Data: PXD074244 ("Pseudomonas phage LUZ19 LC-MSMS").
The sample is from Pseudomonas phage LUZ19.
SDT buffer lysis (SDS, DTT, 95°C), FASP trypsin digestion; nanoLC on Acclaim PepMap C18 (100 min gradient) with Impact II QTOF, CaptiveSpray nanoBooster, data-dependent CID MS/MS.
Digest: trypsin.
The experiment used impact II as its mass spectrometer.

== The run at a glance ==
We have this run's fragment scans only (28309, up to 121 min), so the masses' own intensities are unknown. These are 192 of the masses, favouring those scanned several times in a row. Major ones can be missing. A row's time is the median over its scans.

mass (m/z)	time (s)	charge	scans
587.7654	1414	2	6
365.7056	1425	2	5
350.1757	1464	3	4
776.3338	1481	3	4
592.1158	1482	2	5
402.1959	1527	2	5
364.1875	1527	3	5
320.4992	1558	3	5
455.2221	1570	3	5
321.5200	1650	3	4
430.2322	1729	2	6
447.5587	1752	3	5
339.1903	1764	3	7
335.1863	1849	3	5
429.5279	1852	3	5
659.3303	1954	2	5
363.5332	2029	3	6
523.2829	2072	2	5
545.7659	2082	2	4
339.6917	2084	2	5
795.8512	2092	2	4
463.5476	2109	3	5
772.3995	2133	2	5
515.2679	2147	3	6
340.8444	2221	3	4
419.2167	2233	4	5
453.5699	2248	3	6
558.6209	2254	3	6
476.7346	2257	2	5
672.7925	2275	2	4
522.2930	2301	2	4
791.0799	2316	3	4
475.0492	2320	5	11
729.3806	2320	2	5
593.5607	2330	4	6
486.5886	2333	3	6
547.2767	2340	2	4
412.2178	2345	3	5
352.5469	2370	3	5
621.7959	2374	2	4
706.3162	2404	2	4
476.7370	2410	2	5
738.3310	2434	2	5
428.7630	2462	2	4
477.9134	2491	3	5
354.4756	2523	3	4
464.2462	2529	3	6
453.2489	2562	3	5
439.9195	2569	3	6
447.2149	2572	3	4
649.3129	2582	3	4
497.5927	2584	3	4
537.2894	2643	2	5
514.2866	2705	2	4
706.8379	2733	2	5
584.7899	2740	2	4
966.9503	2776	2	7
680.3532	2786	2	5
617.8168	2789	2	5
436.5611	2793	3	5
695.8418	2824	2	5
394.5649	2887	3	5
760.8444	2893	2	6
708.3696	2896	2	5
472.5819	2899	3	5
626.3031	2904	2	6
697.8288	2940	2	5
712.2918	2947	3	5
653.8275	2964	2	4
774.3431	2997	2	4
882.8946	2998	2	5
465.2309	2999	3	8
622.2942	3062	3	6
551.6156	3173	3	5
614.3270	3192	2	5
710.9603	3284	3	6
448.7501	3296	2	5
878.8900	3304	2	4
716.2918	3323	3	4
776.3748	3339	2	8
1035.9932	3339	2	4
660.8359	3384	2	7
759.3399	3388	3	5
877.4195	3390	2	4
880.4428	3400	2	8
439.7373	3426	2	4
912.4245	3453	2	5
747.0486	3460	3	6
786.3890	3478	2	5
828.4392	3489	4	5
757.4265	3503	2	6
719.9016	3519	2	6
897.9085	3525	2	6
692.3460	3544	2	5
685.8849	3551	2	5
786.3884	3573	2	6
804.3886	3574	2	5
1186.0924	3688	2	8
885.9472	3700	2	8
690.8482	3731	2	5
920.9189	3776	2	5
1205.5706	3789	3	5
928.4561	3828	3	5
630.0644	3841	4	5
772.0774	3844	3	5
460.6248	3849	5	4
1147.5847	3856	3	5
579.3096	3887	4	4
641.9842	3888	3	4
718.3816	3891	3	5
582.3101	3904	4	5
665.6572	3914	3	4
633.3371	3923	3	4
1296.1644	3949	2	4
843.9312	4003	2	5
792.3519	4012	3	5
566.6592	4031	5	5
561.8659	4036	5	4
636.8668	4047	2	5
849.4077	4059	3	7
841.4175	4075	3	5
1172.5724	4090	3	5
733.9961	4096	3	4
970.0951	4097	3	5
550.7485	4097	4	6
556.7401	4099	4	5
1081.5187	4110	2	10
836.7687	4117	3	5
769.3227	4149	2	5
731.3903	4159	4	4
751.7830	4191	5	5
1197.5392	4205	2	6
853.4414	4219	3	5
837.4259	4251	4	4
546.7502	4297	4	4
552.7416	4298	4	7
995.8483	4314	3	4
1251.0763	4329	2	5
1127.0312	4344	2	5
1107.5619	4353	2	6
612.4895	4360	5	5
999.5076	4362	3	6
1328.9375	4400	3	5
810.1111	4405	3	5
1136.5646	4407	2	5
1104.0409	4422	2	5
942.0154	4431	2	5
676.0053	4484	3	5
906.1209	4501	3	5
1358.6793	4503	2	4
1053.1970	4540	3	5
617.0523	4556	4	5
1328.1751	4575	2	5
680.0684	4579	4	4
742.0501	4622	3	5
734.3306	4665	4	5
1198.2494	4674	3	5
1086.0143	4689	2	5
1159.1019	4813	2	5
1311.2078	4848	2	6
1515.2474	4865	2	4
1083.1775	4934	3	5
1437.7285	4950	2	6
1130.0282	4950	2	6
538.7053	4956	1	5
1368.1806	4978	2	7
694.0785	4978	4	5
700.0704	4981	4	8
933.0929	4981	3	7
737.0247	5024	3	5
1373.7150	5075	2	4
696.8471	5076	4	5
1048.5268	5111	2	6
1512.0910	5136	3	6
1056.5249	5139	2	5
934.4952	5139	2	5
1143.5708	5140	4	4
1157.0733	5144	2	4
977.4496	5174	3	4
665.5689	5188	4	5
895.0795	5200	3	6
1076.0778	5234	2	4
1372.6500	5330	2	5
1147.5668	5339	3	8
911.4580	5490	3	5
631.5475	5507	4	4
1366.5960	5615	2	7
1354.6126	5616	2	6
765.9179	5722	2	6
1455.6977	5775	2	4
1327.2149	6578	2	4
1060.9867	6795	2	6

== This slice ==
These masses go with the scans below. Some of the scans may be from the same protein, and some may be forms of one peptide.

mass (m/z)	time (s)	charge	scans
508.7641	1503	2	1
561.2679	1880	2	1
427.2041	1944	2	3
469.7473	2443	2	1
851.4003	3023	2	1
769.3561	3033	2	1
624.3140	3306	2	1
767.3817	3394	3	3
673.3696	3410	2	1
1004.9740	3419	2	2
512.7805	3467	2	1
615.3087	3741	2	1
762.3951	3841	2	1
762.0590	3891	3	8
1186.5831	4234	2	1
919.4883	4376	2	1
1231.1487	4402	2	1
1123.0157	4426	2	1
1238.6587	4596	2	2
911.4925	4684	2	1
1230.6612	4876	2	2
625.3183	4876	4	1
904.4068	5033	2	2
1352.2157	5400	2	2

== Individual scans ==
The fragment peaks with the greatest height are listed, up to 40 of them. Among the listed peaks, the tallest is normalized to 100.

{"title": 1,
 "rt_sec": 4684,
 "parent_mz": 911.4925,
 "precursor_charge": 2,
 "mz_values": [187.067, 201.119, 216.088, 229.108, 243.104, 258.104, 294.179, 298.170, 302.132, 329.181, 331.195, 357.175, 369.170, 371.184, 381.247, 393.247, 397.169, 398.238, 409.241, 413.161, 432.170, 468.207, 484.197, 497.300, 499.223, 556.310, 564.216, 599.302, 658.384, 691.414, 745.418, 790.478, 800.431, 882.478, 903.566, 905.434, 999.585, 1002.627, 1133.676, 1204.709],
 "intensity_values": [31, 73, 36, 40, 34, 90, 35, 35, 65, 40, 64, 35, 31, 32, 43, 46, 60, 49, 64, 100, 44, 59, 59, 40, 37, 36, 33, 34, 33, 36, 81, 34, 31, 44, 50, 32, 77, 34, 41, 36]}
Identified fragments:
ion	m/z
y_2	294.179
y_3	393.247
y_6	691.414
y_7	790.478
y_8	903.566
y_9	1002.627
y_10	1133.676
y_11	1204.709
b_3	302.132
b_5-H2O	499.223
LVNA internal	398.238
DSQT internal	432.170
Interpretation: SVDSQTAMVLVNAIVFK
Estimated confidence: very high
Protein: Ovalbumin (SERPINB14, P01012, Gallus gallus), a common contaminant

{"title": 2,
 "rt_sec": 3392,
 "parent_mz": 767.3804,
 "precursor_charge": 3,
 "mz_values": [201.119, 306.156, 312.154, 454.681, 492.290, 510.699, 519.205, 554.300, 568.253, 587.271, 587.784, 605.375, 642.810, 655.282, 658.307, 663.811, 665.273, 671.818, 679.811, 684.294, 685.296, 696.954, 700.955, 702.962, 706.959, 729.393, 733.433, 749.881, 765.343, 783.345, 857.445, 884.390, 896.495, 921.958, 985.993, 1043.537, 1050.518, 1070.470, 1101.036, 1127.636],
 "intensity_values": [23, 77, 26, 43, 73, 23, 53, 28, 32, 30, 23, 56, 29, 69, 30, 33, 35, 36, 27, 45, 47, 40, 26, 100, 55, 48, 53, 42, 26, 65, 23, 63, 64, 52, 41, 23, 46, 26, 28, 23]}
Identified fragments:
ion	m/z
y_4	492.290
y_5	605.375
y_6	733.433
y_7	896.495
y_8	1043.537
y_9++	587.784
y_12++	749.881
y_14++	857.445
y_15++	921.958
y_16++	985.993
y_17++	1050.518
y_18++	1101.036
b_5	587.271
b_3-H2O	312.154
Interpretation: VTEQESKPVQMM[Oxidation]YQIGLFR
Estimated confidence: high
Other possibilities: VTEQESKPVQM[Oxidation]MYQIGLFR (very low)
The site of the modification is ambiguous.
Protein: Ovalbumin (SERPINB14, P01012, Gallus gallus), a common contaminant

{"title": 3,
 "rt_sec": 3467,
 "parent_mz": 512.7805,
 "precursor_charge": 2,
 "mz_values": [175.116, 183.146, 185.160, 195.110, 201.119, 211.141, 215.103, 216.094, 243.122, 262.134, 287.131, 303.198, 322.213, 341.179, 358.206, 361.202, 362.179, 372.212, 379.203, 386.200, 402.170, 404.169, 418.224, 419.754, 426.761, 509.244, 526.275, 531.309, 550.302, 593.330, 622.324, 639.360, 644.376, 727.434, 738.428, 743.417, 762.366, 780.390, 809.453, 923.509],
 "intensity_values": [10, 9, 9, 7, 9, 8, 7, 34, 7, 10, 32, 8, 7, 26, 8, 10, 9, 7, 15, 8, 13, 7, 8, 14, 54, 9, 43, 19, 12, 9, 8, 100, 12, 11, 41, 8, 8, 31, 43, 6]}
Identified fragments:
ion	m/z
y_1	175.116
y_3	379.203
y_4	526.275
y_5	639.360
y_6	738.428
y_7	809.453
y_8	923.509
b_2	216.094
b_3	287.131
b_4	386.200
y_3-NH3	362.179
y_4-NH3	509.244
y_5-NH3	622.324
y_6-NH3++	361.202
a_4	358.206
Interpretation: TNAVLFFGR
Estimated confidence: very high
Protein: Ovalbumin (SERPINB14, P01012, Gallus gallus), a common contaminant

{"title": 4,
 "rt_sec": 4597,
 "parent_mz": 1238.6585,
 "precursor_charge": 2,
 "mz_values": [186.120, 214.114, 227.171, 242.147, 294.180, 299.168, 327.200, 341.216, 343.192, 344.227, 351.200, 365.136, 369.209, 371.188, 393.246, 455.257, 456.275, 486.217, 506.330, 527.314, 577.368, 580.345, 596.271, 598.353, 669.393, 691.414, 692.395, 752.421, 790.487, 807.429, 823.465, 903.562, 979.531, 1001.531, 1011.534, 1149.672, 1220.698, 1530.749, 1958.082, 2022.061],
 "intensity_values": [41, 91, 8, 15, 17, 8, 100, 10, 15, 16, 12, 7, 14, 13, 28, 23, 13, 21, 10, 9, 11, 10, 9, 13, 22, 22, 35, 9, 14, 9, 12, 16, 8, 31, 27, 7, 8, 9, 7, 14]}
Relative to scan 1, the neutral mass is about 654.33 Da heavier. Recurring here: that scan's y_2, y_3, y_6, y_7 and y_8.
Identified fragments:
ion	m/z
y_2	294.180
y_3	393.246
y_4	506.330
y_5	577.368
y_6	691.414
y_7	790.487
y_8	903.562
y_10	1149.672
y_11	1220.698
y_19	2022.061
y_19++	1011.534
b_2	214.114
b_3	327.200
b_4	455.257
y_19-CH4SO++	979.531
b_8-H2O	807.429
a_2	186.120
LQ internal	242.147
NAI internal	299.168
VLQ internal	341.216
PSSV internal	371.188
PSSVD internal	486.217
Interpretation: NVLQPSSVDSQTAM[Oxidation]VLVNAIVFK
Estimated confidence: very high
Protein: Ovalbumin (SERPINB14, P01012, Gallus gallus), a common contaminant

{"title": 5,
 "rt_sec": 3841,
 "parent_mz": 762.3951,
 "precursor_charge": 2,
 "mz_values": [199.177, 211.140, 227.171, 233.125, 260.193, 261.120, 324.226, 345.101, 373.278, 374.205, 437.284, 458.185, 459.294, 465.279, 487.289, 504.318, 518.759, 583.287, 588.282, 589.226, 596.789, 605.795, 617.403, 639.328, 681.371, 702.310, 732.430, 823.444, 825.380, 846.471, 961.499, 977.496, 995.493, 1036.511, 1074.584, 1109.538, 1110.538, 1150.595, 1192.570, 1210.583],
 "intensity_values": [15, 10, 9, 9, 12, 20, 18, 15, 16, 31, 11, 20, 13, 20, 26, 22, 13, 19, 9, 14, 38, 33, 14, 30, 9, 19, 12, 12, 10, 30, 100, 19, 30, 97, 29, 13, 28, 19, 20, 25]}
Identified fragments: no ion series assigned
Interpretation: unidentified

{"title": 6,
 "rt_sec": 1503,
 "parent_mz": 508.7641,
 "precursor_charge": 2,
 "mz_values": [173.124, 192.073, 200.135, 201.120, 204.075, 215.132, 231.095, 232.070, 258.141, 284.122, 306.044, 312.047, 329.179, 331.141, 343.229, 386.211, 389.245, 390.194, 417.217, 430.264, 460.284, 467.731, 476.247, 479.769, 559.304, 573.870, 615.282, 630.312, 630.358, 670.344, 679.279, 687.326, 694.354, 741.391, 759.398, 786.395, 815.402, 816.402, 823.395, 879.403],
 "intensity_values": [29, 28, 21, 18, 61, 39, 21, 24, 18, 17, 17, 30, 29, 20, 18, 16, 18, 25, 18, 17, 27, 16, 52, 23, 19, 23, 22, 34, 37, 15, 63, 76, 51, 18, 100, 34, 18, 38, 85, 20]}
Identified fragments:
ion	m/z
y_3	343.229
y_4	430.264
y_5	559.304
y_7	816.402
b_2	201.120
y_6-NH3	670.344
a_2	173.124
Interpretation: VTEQESKPV
Estimated confidence: moderate
Protein: Ovalbumin (SERPINB14, P01012, Gallus gallus), a common contaminant, if the peptide is right

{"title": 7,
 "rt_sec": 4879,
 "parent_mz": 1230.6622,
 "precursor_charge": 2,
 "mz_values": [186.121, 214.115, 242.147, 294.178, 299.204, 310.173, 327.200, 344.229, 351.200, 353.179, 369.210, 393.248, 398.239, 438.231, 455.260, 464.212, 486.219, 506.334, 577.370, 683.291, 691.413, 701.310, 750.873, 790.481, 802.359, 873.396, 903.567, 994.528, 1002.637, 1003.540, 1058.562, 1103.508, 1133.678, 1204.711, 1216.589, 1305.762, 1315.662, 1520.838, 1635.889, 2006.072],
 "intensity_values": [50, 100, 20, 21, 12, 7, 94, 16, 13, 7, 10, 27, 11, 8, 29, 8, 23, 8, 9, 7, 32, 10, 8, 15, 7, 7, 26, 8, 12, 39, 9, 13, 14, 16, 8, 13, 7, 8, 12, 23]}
Relative to scan 4, this peptide measures about 15.99 Da lighter. The peaks in common include that scan's b_4, y_2, y_3, y_4, y_5, y_6, y_7 and y_8. Moved by the same mass, divided by the ion's charge: that scan's y_10 to 1133.678, y_11 to 1204.711, y_19 to 2006.072, y_19++ to 1003.540.
Identified fragments:
ion	m/z
y_2	294.178
y_3	393.248
y_4	506.334
y_5	577.370
y_6	691.413
y_7	790.481
y_8	903.567
y_9	1002.637
y_10	1133.678
y_11	1204.711
y_12	1305.762
y_14	1520.838
y_15	1635.889
y_19	2006.072
y_19++	1003.540
b_2	214.115
b_3	327.200
b_4	455.260
y_19-H2O++	994.528
y_20-H2O++	1058.562
b_3-NH3	310.173
b_4-NH3	438.231
a_2	186.121
a_3	299.204
LVNA internal	398.239
PSSVD internal	486.219
Interpretation: NVLQPSSVDSQTAMVLVNAIVFK
Estimated confidence: very high
Protein: Ovalbumin (SERPINB14, P01012, Gallus gallus), a common contaminant

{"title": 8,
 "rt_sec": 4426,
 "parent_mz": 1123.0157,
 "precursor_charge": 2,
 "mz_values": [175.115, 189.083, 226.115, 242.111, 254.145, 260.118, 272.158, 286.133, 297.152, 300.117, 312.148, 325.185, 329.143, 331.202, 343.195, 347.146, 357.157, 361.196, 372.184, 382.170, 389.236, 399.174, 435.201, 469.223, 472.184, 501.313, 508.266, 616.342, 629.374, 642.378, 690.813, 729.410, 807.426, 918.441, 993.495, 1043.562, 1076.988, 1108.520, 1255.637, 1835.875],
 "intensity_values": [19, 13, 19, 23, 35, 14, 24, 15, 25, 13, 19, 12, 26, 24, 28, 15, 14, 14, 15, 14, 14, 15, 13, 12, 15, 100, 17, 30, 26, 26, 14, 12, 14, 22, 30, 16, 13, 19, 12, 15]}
Identified fragments: no ion series assigned
Interpretation: unknown

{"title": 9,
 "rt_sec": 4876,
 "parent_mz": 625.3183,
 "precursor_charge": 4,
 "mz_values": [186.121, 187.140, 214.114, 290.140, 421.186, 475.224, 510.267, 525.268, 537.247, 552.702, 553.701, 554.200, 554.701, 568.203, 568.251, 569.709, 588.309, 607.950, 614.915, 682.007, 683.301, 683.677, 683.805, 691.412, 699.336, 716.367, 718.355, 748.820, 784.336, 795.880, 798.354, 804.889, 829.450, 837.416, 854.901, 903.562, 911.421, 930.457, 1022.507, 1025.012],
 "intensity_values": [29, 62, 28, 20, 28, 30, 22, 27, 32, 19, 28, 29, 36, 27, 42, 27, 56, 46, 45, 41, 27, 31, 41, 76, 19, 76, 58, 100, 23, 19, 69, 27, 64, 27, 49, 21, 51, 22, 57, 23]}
Identified fragments:
ion	m/z
y_6	691.412
y_8	903.562
y_15++	837.416
y_17++	930.457
y_19++	1022.507
b_2	214.114
a_2	186.121
Interpretation: NVLQPSSVDSQTAMVLVNAIVFK with a calcium ion in place of two protons (+37.947 Da) (unlocalised)
Estimated confidence: low
Protein: Ovalbumin (SERPINB14, P01012, Gallus gallus), a common contaminant, if the peptide is right

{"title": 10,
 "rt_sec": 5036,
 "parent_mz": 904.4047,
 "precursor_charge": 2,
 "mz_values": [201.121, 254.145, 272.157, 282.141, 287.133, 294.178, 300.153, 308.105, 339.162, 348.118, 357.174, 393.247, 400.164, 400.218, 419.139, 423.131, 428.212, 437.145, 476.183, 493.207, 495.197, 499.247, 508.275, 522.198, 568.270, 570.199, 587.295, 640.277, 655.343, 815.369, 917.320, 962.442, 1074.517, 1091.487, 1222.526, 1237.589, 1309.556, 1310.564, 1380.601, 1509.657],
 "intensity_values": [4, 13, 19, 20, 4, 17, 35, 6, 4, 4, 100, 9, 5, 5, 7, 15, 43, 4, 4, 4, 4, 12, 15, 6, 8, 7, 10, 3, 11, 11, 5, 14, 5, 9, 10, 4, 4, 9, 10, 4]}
Identified fragments:
ion	m/z
y_2	294.178
y_3	393.247
y_4	508.275
y_5	655.343
y_6	815.369
y_7	962.442
y_8	1091.487
y_9	1222.526
y_10	1309.556
y_11	1380.601
b_3	300.153
b_4	357.174
b_5	428.212
b_6	499.247
b_3-H2O	282.141
b_4-H2O	339.162
b_7-H2O	568.270
a_3	272.157
a_5	400.218
SI internal	201.121
GAAS internal	287.133
FC[Carbamidomethyl] internal	308.105
EFC[Carbamidomethyl]-H2O internal	419.139
C[Carbamidomethyl]FD internal	423.131
EFC[Carbamidomethyl] internal	437.145
C[Carbamidomethyl]FDV internal	522.198
FC[Carbamidomethyl]FD internal	570.199
Interpretation: [Acetyl]-GSIGAASMEFC[Carbamidomethyl]FDVFK
Estimated confidence: very high
Protein: Ovalbumin (SERPINB14, P01012, Gallus gallus), a common contaminant

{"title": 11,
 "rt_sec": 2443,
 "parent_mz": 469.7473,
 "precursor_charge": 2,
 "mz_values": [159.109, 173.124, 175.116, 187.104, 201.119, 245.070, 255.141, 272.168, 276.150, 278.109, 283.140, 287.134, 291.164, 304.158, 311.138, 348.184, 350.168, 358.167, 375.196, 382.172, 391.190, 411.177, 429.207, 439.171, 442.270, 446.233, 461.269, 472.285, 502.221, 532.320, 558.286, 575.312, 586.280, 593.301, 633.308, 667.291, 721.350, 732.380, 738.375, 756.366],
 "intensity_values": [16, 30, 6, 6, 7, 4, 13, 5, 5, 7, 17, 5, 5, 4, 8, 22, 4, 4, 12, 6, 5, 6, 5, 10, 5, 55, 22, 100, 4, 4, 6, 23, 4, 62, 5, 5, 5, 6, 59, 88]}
Identified fragments:
ion	m/z
y_3	291.164
y_4	348.184
y_5	461.269
y_6	575.312
y_7	738.375
b_2	201.119
y_6-NH3	558.286
y_7-NH3	721.350
a_2	173.124
Interpretation: SLYNLGGSK
Estimated confidence: very high
Protein: Keratin, type II cytoskeletal 5 (KRT5, P13647, Homo sapiens) (or a close relative), a common contaminant

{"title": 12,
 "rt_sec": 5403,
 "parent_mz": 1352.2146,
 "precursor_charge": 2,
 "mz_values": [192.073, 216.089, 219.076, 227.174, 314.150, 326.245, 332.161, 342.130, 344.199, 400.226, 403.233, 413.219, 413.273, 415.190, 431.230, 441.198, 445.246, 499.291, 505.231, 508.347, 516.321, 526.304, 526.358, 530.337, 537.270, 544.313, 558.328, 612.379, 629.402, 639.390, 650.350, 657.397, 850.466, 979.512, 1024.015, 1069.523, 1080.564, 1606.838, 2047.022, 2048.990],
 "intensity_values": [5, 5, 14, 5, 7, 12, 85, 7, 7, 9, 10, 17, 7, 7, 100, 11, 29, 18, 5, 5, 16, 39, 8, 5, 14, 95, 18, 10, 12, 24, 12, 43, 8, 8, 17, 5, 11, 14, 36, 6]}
Identified fragments:
ion	m/z
y_4	537.270
y_5	650.350
y_7	850.466
y_8	979.512
y_14	1606.838
y_18	2047.022
y_18++	1024.015
y_19++	1080.564
b_2	219.076
b_3	332.161
b_4	431.230
b_5	544.313
b_6	657.397
b_3-H2O	314.150
b_4-H2O	413.219
b_5-H2O	526.304
b_6-H2O	639.390
a_4	403.233
a_5	516.321
a_6	629.402
LL internal	227.174
LVL internal	326.245
PDE internal	342.130
MLV internal	344.199
PDEV internal	441.198
Interpretation: SMLVLLPDEVSGLEQLESIINFEK
Estimated confidence: high
Protein: Ovalbumin (SERPINB14, P01012, Gallus gallus), a common contaminant

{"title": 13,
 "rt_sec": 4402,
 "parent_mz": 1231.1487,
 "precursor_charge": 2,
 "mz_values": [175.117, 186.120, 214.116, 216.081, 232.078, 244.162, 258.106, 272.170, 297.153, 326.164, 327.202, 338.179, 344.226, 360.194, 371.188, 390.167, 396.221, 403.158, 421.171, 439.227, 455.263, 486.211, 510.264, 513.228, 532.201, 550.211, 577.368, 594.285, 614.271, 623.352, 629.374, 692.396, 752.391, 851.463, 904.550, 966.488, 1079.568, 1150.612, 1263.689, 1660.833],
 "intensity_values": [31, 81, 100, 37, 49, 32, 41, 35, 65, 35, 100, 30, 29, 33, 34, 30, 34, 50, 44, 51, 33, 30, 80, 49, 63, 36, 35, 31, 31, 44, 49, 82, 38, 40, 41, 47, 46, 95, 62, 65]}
Compared with scan 7, the neutral mass is about 0.97 Da heavier. The peaks in common include scan 7's b_2, b_3, b_4 and y_5. Shifted by that mass: that scan's y_6 to 692.396, y_8 to 904.550.
Identified fragments:
ion	m/z
y_5	577.368
y_6	692.396
y_8	904.550
b_2	214.116
b_3	327.202
b_4	455.263
PSSV internal	371.188
Interpretation: NVLQPSSVDSQTAMVLVN[Deamidated]AIVFK
Estimated confidence: high
Protein: Ovalbumin (SERPINB14, P01012, Gallus gallus), a common contaminant

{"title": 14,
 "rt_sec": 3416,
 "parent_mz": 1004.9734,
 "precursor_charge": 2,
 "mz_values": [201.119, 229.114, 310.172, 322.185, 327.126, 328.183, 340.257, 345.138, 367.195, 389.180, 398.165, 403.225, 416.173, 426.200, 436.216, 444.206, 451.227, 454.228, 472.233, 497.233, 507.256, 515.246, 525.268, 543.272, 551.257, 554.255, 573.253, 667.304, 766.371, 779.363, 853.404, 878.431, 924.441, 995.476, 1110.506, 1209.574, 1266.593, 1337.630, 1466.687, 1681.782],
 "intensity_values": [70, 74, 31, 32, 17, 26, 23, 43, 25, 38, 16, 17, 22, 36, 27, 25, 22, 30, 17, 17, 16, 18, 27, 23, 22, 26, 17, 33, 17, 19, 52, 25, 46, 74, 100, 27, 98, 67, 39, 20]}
Identified fragments:
ion	m/z
y_2	322.185
y_3	451.227
y_5	667.304
y_6	766.371
y_7	853.404
y_8	924.441
y_9	995.476
y_10	1110.506
y_11	1209.574
y_12	1266.593
y_13	1337.630
y_14	1466.687
y_17	1681.782
b_2	229.114
b_3	328.183
b_5	472.233
b_6	543.272
b_3-H2O	310.172
b_4-H2O	367.195
b_5-H2O	454.228
b_6-H2O	525.268
a_2	201.119
GSAE internal	345.138
Interpretation: EVVGSAEAGVDAASVSEEFR
Estimated confidence: very high
Protein: Ovalbumin (SERPINB14, P01012, Gallus gallus), a common contaminant

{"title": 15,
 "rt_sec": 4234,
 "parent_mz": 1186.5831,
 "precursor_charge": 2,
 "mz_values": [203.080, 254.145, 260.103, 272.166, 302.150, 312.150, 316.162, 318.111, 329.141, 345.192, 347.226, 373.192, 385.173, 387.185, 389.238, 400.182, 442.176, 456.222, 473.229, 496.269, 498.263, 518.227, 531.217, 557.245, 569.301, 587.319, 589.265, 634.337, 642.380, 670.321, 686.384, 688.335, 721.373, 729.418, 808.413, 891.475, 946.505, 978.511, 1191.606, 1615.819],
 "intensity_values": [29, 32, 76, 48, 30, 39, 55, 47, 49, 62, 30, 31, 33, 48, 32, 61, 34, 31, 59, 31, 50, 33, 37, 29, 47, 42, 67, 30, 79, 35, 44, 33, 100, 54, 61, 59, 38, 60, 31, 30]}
Identified fragments:
ion	m/z
y_3	347.226
y_6	634.337
y_7	721.373
y_9	891.475
y_10	978.511
b_3	260.103
b_4	373.192
b_6	589.265
b_7	688.335
b_5-H2O	456.222
b_7-H2O	670.321
GITD internal	387.185
Interpretation: AMGITDVFSSSANLSGISSAESLK
Estimated confidence: high
Protein: Ovalbumin (SERPINB14, P01012, Gallus gallus), a common contaminant

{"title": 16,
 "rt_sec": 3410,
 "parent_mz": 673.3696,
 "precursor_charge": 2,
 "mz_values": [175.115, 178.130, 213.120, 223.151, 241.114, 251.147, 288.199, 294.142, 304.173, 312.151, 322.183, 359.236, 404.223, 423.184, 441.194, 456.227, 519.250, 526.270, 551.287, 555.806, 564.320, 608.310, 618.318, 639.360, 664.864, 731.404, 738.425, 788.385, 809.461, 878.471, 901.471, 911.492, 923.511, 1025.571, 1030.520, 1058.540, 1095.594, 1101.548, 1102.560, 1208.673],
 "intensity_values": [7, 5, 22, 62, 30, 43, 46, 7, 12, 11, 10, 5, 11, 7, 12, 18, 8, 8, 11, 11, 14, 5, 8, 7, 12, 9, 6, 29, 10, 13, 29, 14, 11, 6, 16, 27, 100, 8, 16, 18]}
Relative to scan 3, the neutral mass is about 321.18 Da heavier. Shared peaks include scan 3's y_1, y_4, y_5, y_6, y_7 and y_8. Moved by the same mass: scan 3's b_3 to 608.310 (b_6 here).
Identified fragments:
ion	m/z
y_1	175.115
y_4	526.270
y_5	639.360
y_6	738.425
y_7	809.461
y_8	923.511
y_10	1095.594
y_11	1208.673
b_2	251.147
b_3	322.183
b_6	608.310
b_3-H2O	304.173
a_2	223.151
parent-NH3++	664.864
Interpretation: HIATNAVLFFGR
Estimated confidence: very high
Protein: Ovalbumin (SERPINB14, P01012, Gallus gallus), a common contaminant

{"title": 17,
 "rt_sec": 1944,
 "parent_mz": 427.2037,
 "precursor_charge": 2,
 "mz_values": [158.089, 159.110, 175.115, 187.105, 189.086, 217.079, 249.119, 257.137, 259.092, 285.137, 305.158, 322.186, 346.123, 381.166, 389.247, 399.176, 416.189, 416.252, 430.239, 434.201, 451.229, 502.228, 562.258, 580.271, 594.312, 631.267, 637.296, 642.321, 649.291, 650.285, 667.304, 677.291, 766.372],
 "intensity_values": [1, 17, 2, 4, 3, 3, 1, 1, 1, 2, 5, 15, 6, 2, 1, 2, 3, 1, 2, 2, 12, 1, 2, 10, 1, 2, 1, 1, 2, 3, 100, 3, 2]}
Against scan 14, the neutral mass is about 1155.54 Da lighter. Shared peaks include scan 14's y_2, y_3, y_5 and y_6.
Identified fragments:
ion	m/z
y_2	322.186
y_3	451.229
y_4	580.271
y_5	667.304
y_6	766.372
b_2	187.105
y_2-NH3	305.158
y_3-NH3	434.201
y_4-H2O	562.258
y_5-H2O	649.291
a_2	159.110
EE internal	259.092
SEE internal	346.123
Interpretation: SVSEEFR
Estimated confidence: very high
Protein: Ovalbumin (SERPINB14, P01012, Gallus gallus), a common contaminant

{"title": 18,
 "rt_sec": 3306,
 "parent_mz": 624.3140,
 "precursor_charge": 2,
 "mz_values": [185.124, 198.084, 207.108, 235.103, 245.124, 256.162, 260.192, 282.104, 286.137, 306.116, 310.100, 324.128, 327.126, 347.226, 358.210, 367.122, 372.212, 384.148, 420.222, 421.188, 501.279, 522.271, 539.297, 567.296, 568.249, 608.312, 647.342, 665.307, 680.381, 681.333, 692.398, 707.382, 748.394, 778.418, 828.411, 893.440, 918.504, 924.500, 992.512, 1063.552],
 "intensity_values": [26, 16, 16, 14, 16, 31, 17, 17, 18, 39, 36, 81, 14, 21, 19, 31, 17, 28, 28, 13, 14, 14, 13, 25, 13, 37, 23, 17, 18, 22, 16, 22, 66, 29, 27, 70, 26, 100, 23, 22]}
Identified fragments:
ion	m/z
y_2	260.192
y_3	420.222
y_4	567.296
y_5	680.381
y_7	924.500
b_3	324.128
b_4	421.188
b_5	568.249
b_6	681.333
b_7	828.411
b_3-H2O	306.116
PFL internal	358.210
PFLFC[Carbamidomethyl] internal	665.307
Interpretation: ADHPFLFC[Carbamidomethyl]IK
Estimated confidence: very high
Protein: Ovalbumin (SERPINB14, P01012, Gallus gallus), a common contaminant

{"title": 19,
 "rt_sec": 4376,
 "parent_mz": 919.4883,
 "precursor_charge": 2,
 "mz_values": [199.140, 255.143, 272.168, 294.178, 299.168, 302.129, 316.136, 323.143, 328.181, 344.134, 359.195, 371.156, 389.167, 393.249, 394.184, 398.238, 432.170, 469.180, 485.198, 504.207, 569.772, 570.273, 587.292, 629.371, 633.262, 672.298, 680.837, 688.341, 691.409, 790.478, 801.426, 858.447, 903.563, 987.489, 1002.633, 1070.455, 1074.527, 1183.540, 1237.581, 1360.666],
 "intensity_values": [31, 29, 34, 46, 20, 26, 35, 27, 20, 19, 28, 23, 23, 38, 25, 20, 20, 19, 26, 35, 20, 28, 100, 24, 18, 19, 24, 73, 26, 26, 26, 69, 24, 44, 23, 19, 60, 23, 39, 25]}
Compared with scan 1, the neutral mass is about 15.99 Da heavier. The peaks in common include that scan's b_3, y_2, y_3, y_6, y_7, y_8 and y_9.
Identified fragments:
ion	m/z
y_2	294.178
y_3	393.249
y_6	691.409
y_7	790.478
y_8	903.563
y_9	1002.633
b_3	302.129
b_4	389.167
b_4-H2O	371.156
NAI internal	299.168
LVNA internal	398.238
DSQT internal	432.170
Interpretation: SVDSQTAM[Oxidation]VLVNAIVFK
Estimated confidence: very high
Protein: Ovalbumin (SERPINB14, P01012, Gallus gallus), a common contaminant

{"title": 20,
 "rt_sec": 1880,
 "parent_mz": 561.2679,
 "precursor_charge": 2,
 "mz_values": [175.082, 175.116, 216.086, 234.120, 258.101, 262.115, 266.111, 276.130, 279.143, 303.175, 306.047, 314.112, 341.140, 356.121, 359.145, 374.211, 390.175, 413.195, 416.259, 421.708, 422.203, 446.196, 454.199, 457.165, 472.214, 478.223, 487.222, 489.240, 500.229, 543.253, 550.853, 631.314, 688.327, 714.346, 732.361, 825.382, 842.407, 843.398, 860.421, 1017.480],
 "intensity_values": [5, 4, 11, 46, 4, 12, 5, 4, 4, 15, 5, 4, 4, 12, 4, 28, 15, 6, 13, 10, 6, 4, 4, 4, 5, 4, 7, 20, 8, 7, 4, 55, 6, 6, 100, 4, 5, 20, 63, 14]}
Identified fragments:
ion	m/z
y_1	175.116
y_3	374.211
y_4	489.240
y_6	631.314
y_7	732.361
y_8	860.421
b_2	262.115
b_3	390.175
y_4-NH3	472.214
y_5-NH3	543.253
y_7-H2O	714.346
y_8-H2O	842.407
y_8-NH3	843.398
y_8-H2O++	421.708
y_8-NH3++	422.203
a_2	234.120
FQ internal	276.130
Interpretation: NFQTAADQAR
Estimated confidence: very high
Protein: Ovalbumin (SERPINB14, P01012, Gallus gallus), a common contaminant

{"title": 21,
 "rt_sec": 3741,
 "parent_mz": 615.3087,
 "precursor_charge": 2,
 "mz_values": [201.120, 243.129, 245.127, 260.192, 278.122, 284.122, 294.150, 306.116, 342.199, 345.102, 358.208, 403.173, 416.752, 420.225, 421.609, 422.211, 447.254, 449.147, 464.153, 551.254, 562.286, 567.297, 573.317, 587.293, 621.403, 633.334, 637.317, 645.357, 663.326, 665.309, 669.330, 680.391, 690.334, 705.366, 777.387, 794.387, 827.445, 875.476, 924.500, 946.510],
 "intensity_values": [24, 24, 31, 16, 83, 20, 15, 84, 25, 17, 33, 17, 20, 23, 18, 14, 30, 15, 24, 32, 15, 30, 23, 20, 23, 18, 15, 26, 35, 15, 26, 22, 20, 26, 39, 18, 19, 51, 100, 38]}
Compared with scan 18, this peptide measures about 18.01 Da lighter. Shared peaks include that scan's y_2, y_3, y_4, y_5 and y_7. Moved by the same mass: that scan's b_3 to 306.116, b_4 to 403.173, b_6 to 663.326.
Identified fragments:
ion	m/z
y_2	260.192
y_3	420.225
y_4	567.297
y_5	680.391
y_6	827.445
y_7	924.500
b_3	306.116
b_4	403.173
b_6	663.326
a_3	278.122
PFLFC[Carbamidomethyl] internal	665.309
Interpretation: AD[Dehydrated]HPFLFC[Carbamidomethyl]IK
Estimated confidence: high
Protein: Ovalbumin (SERPINB14, P01012, Gallus gallus), a common contaminant

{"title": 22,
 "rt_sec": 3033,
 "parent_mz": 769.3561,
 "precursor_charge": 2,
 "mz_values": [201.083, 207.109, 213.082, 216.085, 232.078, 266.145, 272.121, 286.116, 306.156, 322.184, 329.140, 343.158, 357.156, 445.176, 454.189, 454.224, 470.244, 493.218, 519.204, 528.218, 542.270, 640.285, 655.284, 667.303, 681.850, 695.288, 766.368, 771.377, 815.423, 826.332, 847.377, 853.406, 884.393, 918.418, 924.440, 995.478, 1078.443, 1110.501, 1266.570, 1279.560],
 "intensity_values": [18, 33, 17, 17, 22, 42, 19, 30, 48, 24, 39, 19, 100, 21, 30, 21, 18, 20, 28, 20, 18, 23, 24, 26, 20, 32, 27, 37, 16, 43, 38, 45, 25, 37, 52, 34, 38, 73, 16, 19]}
Compared with scan 14, this peptide measures about 471.23 Da lighter. Shared peaks include that scan's y_2, y_5, y_6, y_7, y_8, y_9, y_10 and y_12.
Identified fragments:
ion	m/z
y_2	322.184
y_5	667.303
y_6	766.368
y_7	853.406
y_8	924.440
y_9	995.478
y_10	1110.501
y_12	1266.570
b_2	201.083
b_3	272.121
b_4	329.140
AGVD internal	343.158
Interpretation: AEAGVDAASVSEEFR
Estimated confidence: very high
Protein: Ovalbumin (SERPINB14, P01012, Gallus gallus), a common contaminant

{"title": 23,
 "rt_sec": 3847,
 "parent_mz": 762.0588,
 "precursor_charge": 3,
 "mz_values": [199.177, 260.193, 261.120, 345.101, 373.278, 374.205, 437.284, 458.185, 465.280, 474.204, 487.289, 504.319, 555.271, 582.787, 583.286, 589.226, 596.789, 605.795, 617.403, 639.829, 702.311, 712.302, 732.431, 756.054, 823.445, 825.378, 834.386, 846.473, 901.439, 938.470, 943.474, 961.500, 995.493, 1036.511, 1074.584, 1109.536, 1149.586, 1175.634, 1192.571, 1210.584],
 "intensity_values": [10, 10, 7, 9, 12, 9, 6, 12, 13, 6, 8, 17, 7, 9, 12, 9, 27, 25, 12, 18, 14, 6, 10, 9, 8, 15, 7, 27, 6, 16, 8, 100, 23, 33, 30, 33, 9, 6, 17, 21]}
Identified fragments:
ion	m/z
y_2	260.193
y_3	373.278
y_4	504.319
y_5	617.403
y_6	732.431
y_7	846.473
y_8	961.500
y_9	1074.584
y_10	1175.634
b_4	465.280
b_7	823.445
y_4-NH3	487.289
y_16-NH3++	901.439
b_11-NH3	1192.571
b_11-NH3++	596.789
b_15-NH3++	825.378
a_2	199.177
a_4	437.284
parent-NH3+++	756.054
DND internal	345.101
LDND internal	458.185
NDIM internal	474.204
Interpretation: IITHPNFNGNTLDNDIMLIK at M+1
Estimated confidence: high
Protein: Trypsin (P00761, Sus scrofa), a common contaminant

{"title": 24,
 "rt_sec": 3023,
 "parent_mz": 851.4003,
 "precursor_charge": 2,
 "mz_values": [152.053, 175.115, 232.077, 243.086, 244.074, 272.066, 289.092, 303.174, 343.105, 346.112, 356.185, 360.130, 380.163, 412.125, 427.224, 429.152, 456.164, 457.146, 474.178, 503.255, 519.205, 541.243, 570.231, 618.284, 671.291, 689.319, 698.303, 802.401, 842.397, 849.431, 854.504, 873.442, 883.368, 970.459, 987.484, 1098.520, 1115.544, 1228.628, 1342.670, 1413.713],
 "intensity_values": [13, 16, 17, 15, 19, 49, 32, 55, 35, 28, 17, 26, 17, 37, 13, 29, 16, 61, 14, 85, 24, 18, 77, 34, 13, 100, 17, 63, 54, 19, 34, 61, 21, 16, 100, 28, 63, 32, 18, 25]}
Identified fragments:
ion	m/z
y_2	303.174
y_4	503.255
y_5	618.284
y_6	689.319
y_7	802.401
y_8	873.442
y_9	987.484
y_10	1115.544
y_11	1228.628
y_12	1342.670
y_13	1413.713
b_2	289.092
b_3	360.130
b_4	474.178
y_9-NH3	970.459
y_10-NH3	1098.520
b_2-NH3	272.066
b_3-NH3	343.105
b_4-H2O	456.164
b_4-NH3	457.146
b_5-NH3	570.231
b_8-NH3	883.368
parent-H2O++	842.397
Interpretation: QC[Carbamidomethyl]ANLQNAIADAEQR
Estimated confidence: very high
Protein: Keratin, type II cytoskeletal 5 (KRT5, P13647, Homo sapiens) (or a close relative), a common contaminant

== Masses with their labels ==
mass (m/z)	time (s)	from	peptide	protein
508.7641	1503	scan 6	VTEQESKPV (uncertain)	SERPINB14 of Gallus gallus, a contaminant, if the peptide is right
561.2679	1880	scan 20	NFQTAADQAR	SERPINB14 of Gallus gallus, a contaminant
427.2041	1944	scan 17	SVSEEFR	SERPINB14 of Gallus gallus, a contaminant
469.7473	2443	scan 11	SLYNLGGSK	KRT5 of Homo sapiens (or a close relative), a contaminant
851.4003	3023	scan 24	QC[Carbamidomethyl]ANLQNAIADAEQR	KRT5 of Homo sapiens (or a close relative), a contaminant
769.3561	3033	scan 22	AEAGVDAASVSEEFR	SERPINB14 of Gallus gallus, a contaminant
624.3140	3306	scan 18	ADHPFLFC[Carbamidomethyl]IK	SERPINB14 of Gallus gallus, a contaminant
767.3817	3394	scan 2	VTEQESKPVQMM[Oxidation]YQIGLFR (site uncertain)	SERPINB14 of Gallus gallus, a contaminant
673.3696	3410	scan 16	HIATNAVLFFGR	SERPINB14 of Gallus gallus, a contaminant
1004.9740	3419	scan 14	EVVGSAEAGVDAASVSEEFR	SERPINB14 of Gallus gallus, a contaminant
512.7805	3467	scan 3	TNAVLFFGR	SERPINB14 of Gallus gallus, a contaminant
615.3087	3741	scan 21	AD[Dehydrated]HPFLFC[Carbamidomethyl]IK	SERPINB14 of Gallus gallus, a contaminant
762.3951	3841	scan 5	not assigned	-
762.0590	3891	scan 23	IITHPNFNGNTLDNDIMLIK at M+1	Trypsin (P00761) of Sus scrofa, a contaminant
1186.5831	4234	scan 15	AMGITDVFSSSANLSGISSAESLK	SERPINB14 of Gallus gallus, a contaminant
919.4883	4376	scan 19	SVDSQTAM[Oxidation]VLVNAIVFK	SERPINB14 of Gallus gallus, a contaminant
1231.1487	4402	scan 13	NVLQPSSVDSQTAMVLVN[Deamidated]AIVFK	SERPINB14 of Gallus gallus, a contaminant
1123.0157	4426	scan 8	not assigned	-
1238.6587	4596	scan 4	NVLQPSSVDSQTAM[Oxidation]VLVNAIVFK	SERPINB14 of Gallus gallus, a contaminant
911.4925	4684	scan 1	SVDSQTAMVLVNAIVFK	SERPINB14 of Gallus gallus, a contaminant
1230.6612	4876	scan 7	NVLQPSSVDSQTAMVLVNAIVFK	SERPINB14 of Gallus gallus, a contaminant
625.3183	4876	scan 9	NVLQPSSVDSQTAMVLVNAIVFK plus a calcium ion in place of two protons (+37.947 Da), site not determined (only a guess)	SERPINB14 of Gallus gallus, a contaminant, if the peptide is right
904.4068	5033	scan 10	[Acetyl]-GSIGAASMEFC[Carbamidomethyl]FDVFK	SERPINB14 of Gallus gallus, a contaminant
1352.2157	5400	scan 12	SMLVLLPDEVSGLEQLESIINFEK	SERPINB14 of Gallus gallus, a contaminant

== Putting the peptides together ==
- Scans 1, 2, 3, 4, 7, 10, 12, 13, 14, 15, 16, 17, 18, 19, 20, 21 and 22: 13 peptides of Ovalbumin (SERPINB14, P01012, Gallus gallus), a common contaminant. These scans cover residues 2-17, 134-143, 160-182, 201-219, 241-264, 300-323 and 341-382 of its 386 residues. Scans 6 and 9 may belong here too.
- Scans 11 and 24: 2 peptides of Keratin, type II cytoskeletal 5 (KRT5, P13647, Homo sapiens), a common contaminant. These scans cover residues 64-72 and 406-420 of its 590 residues.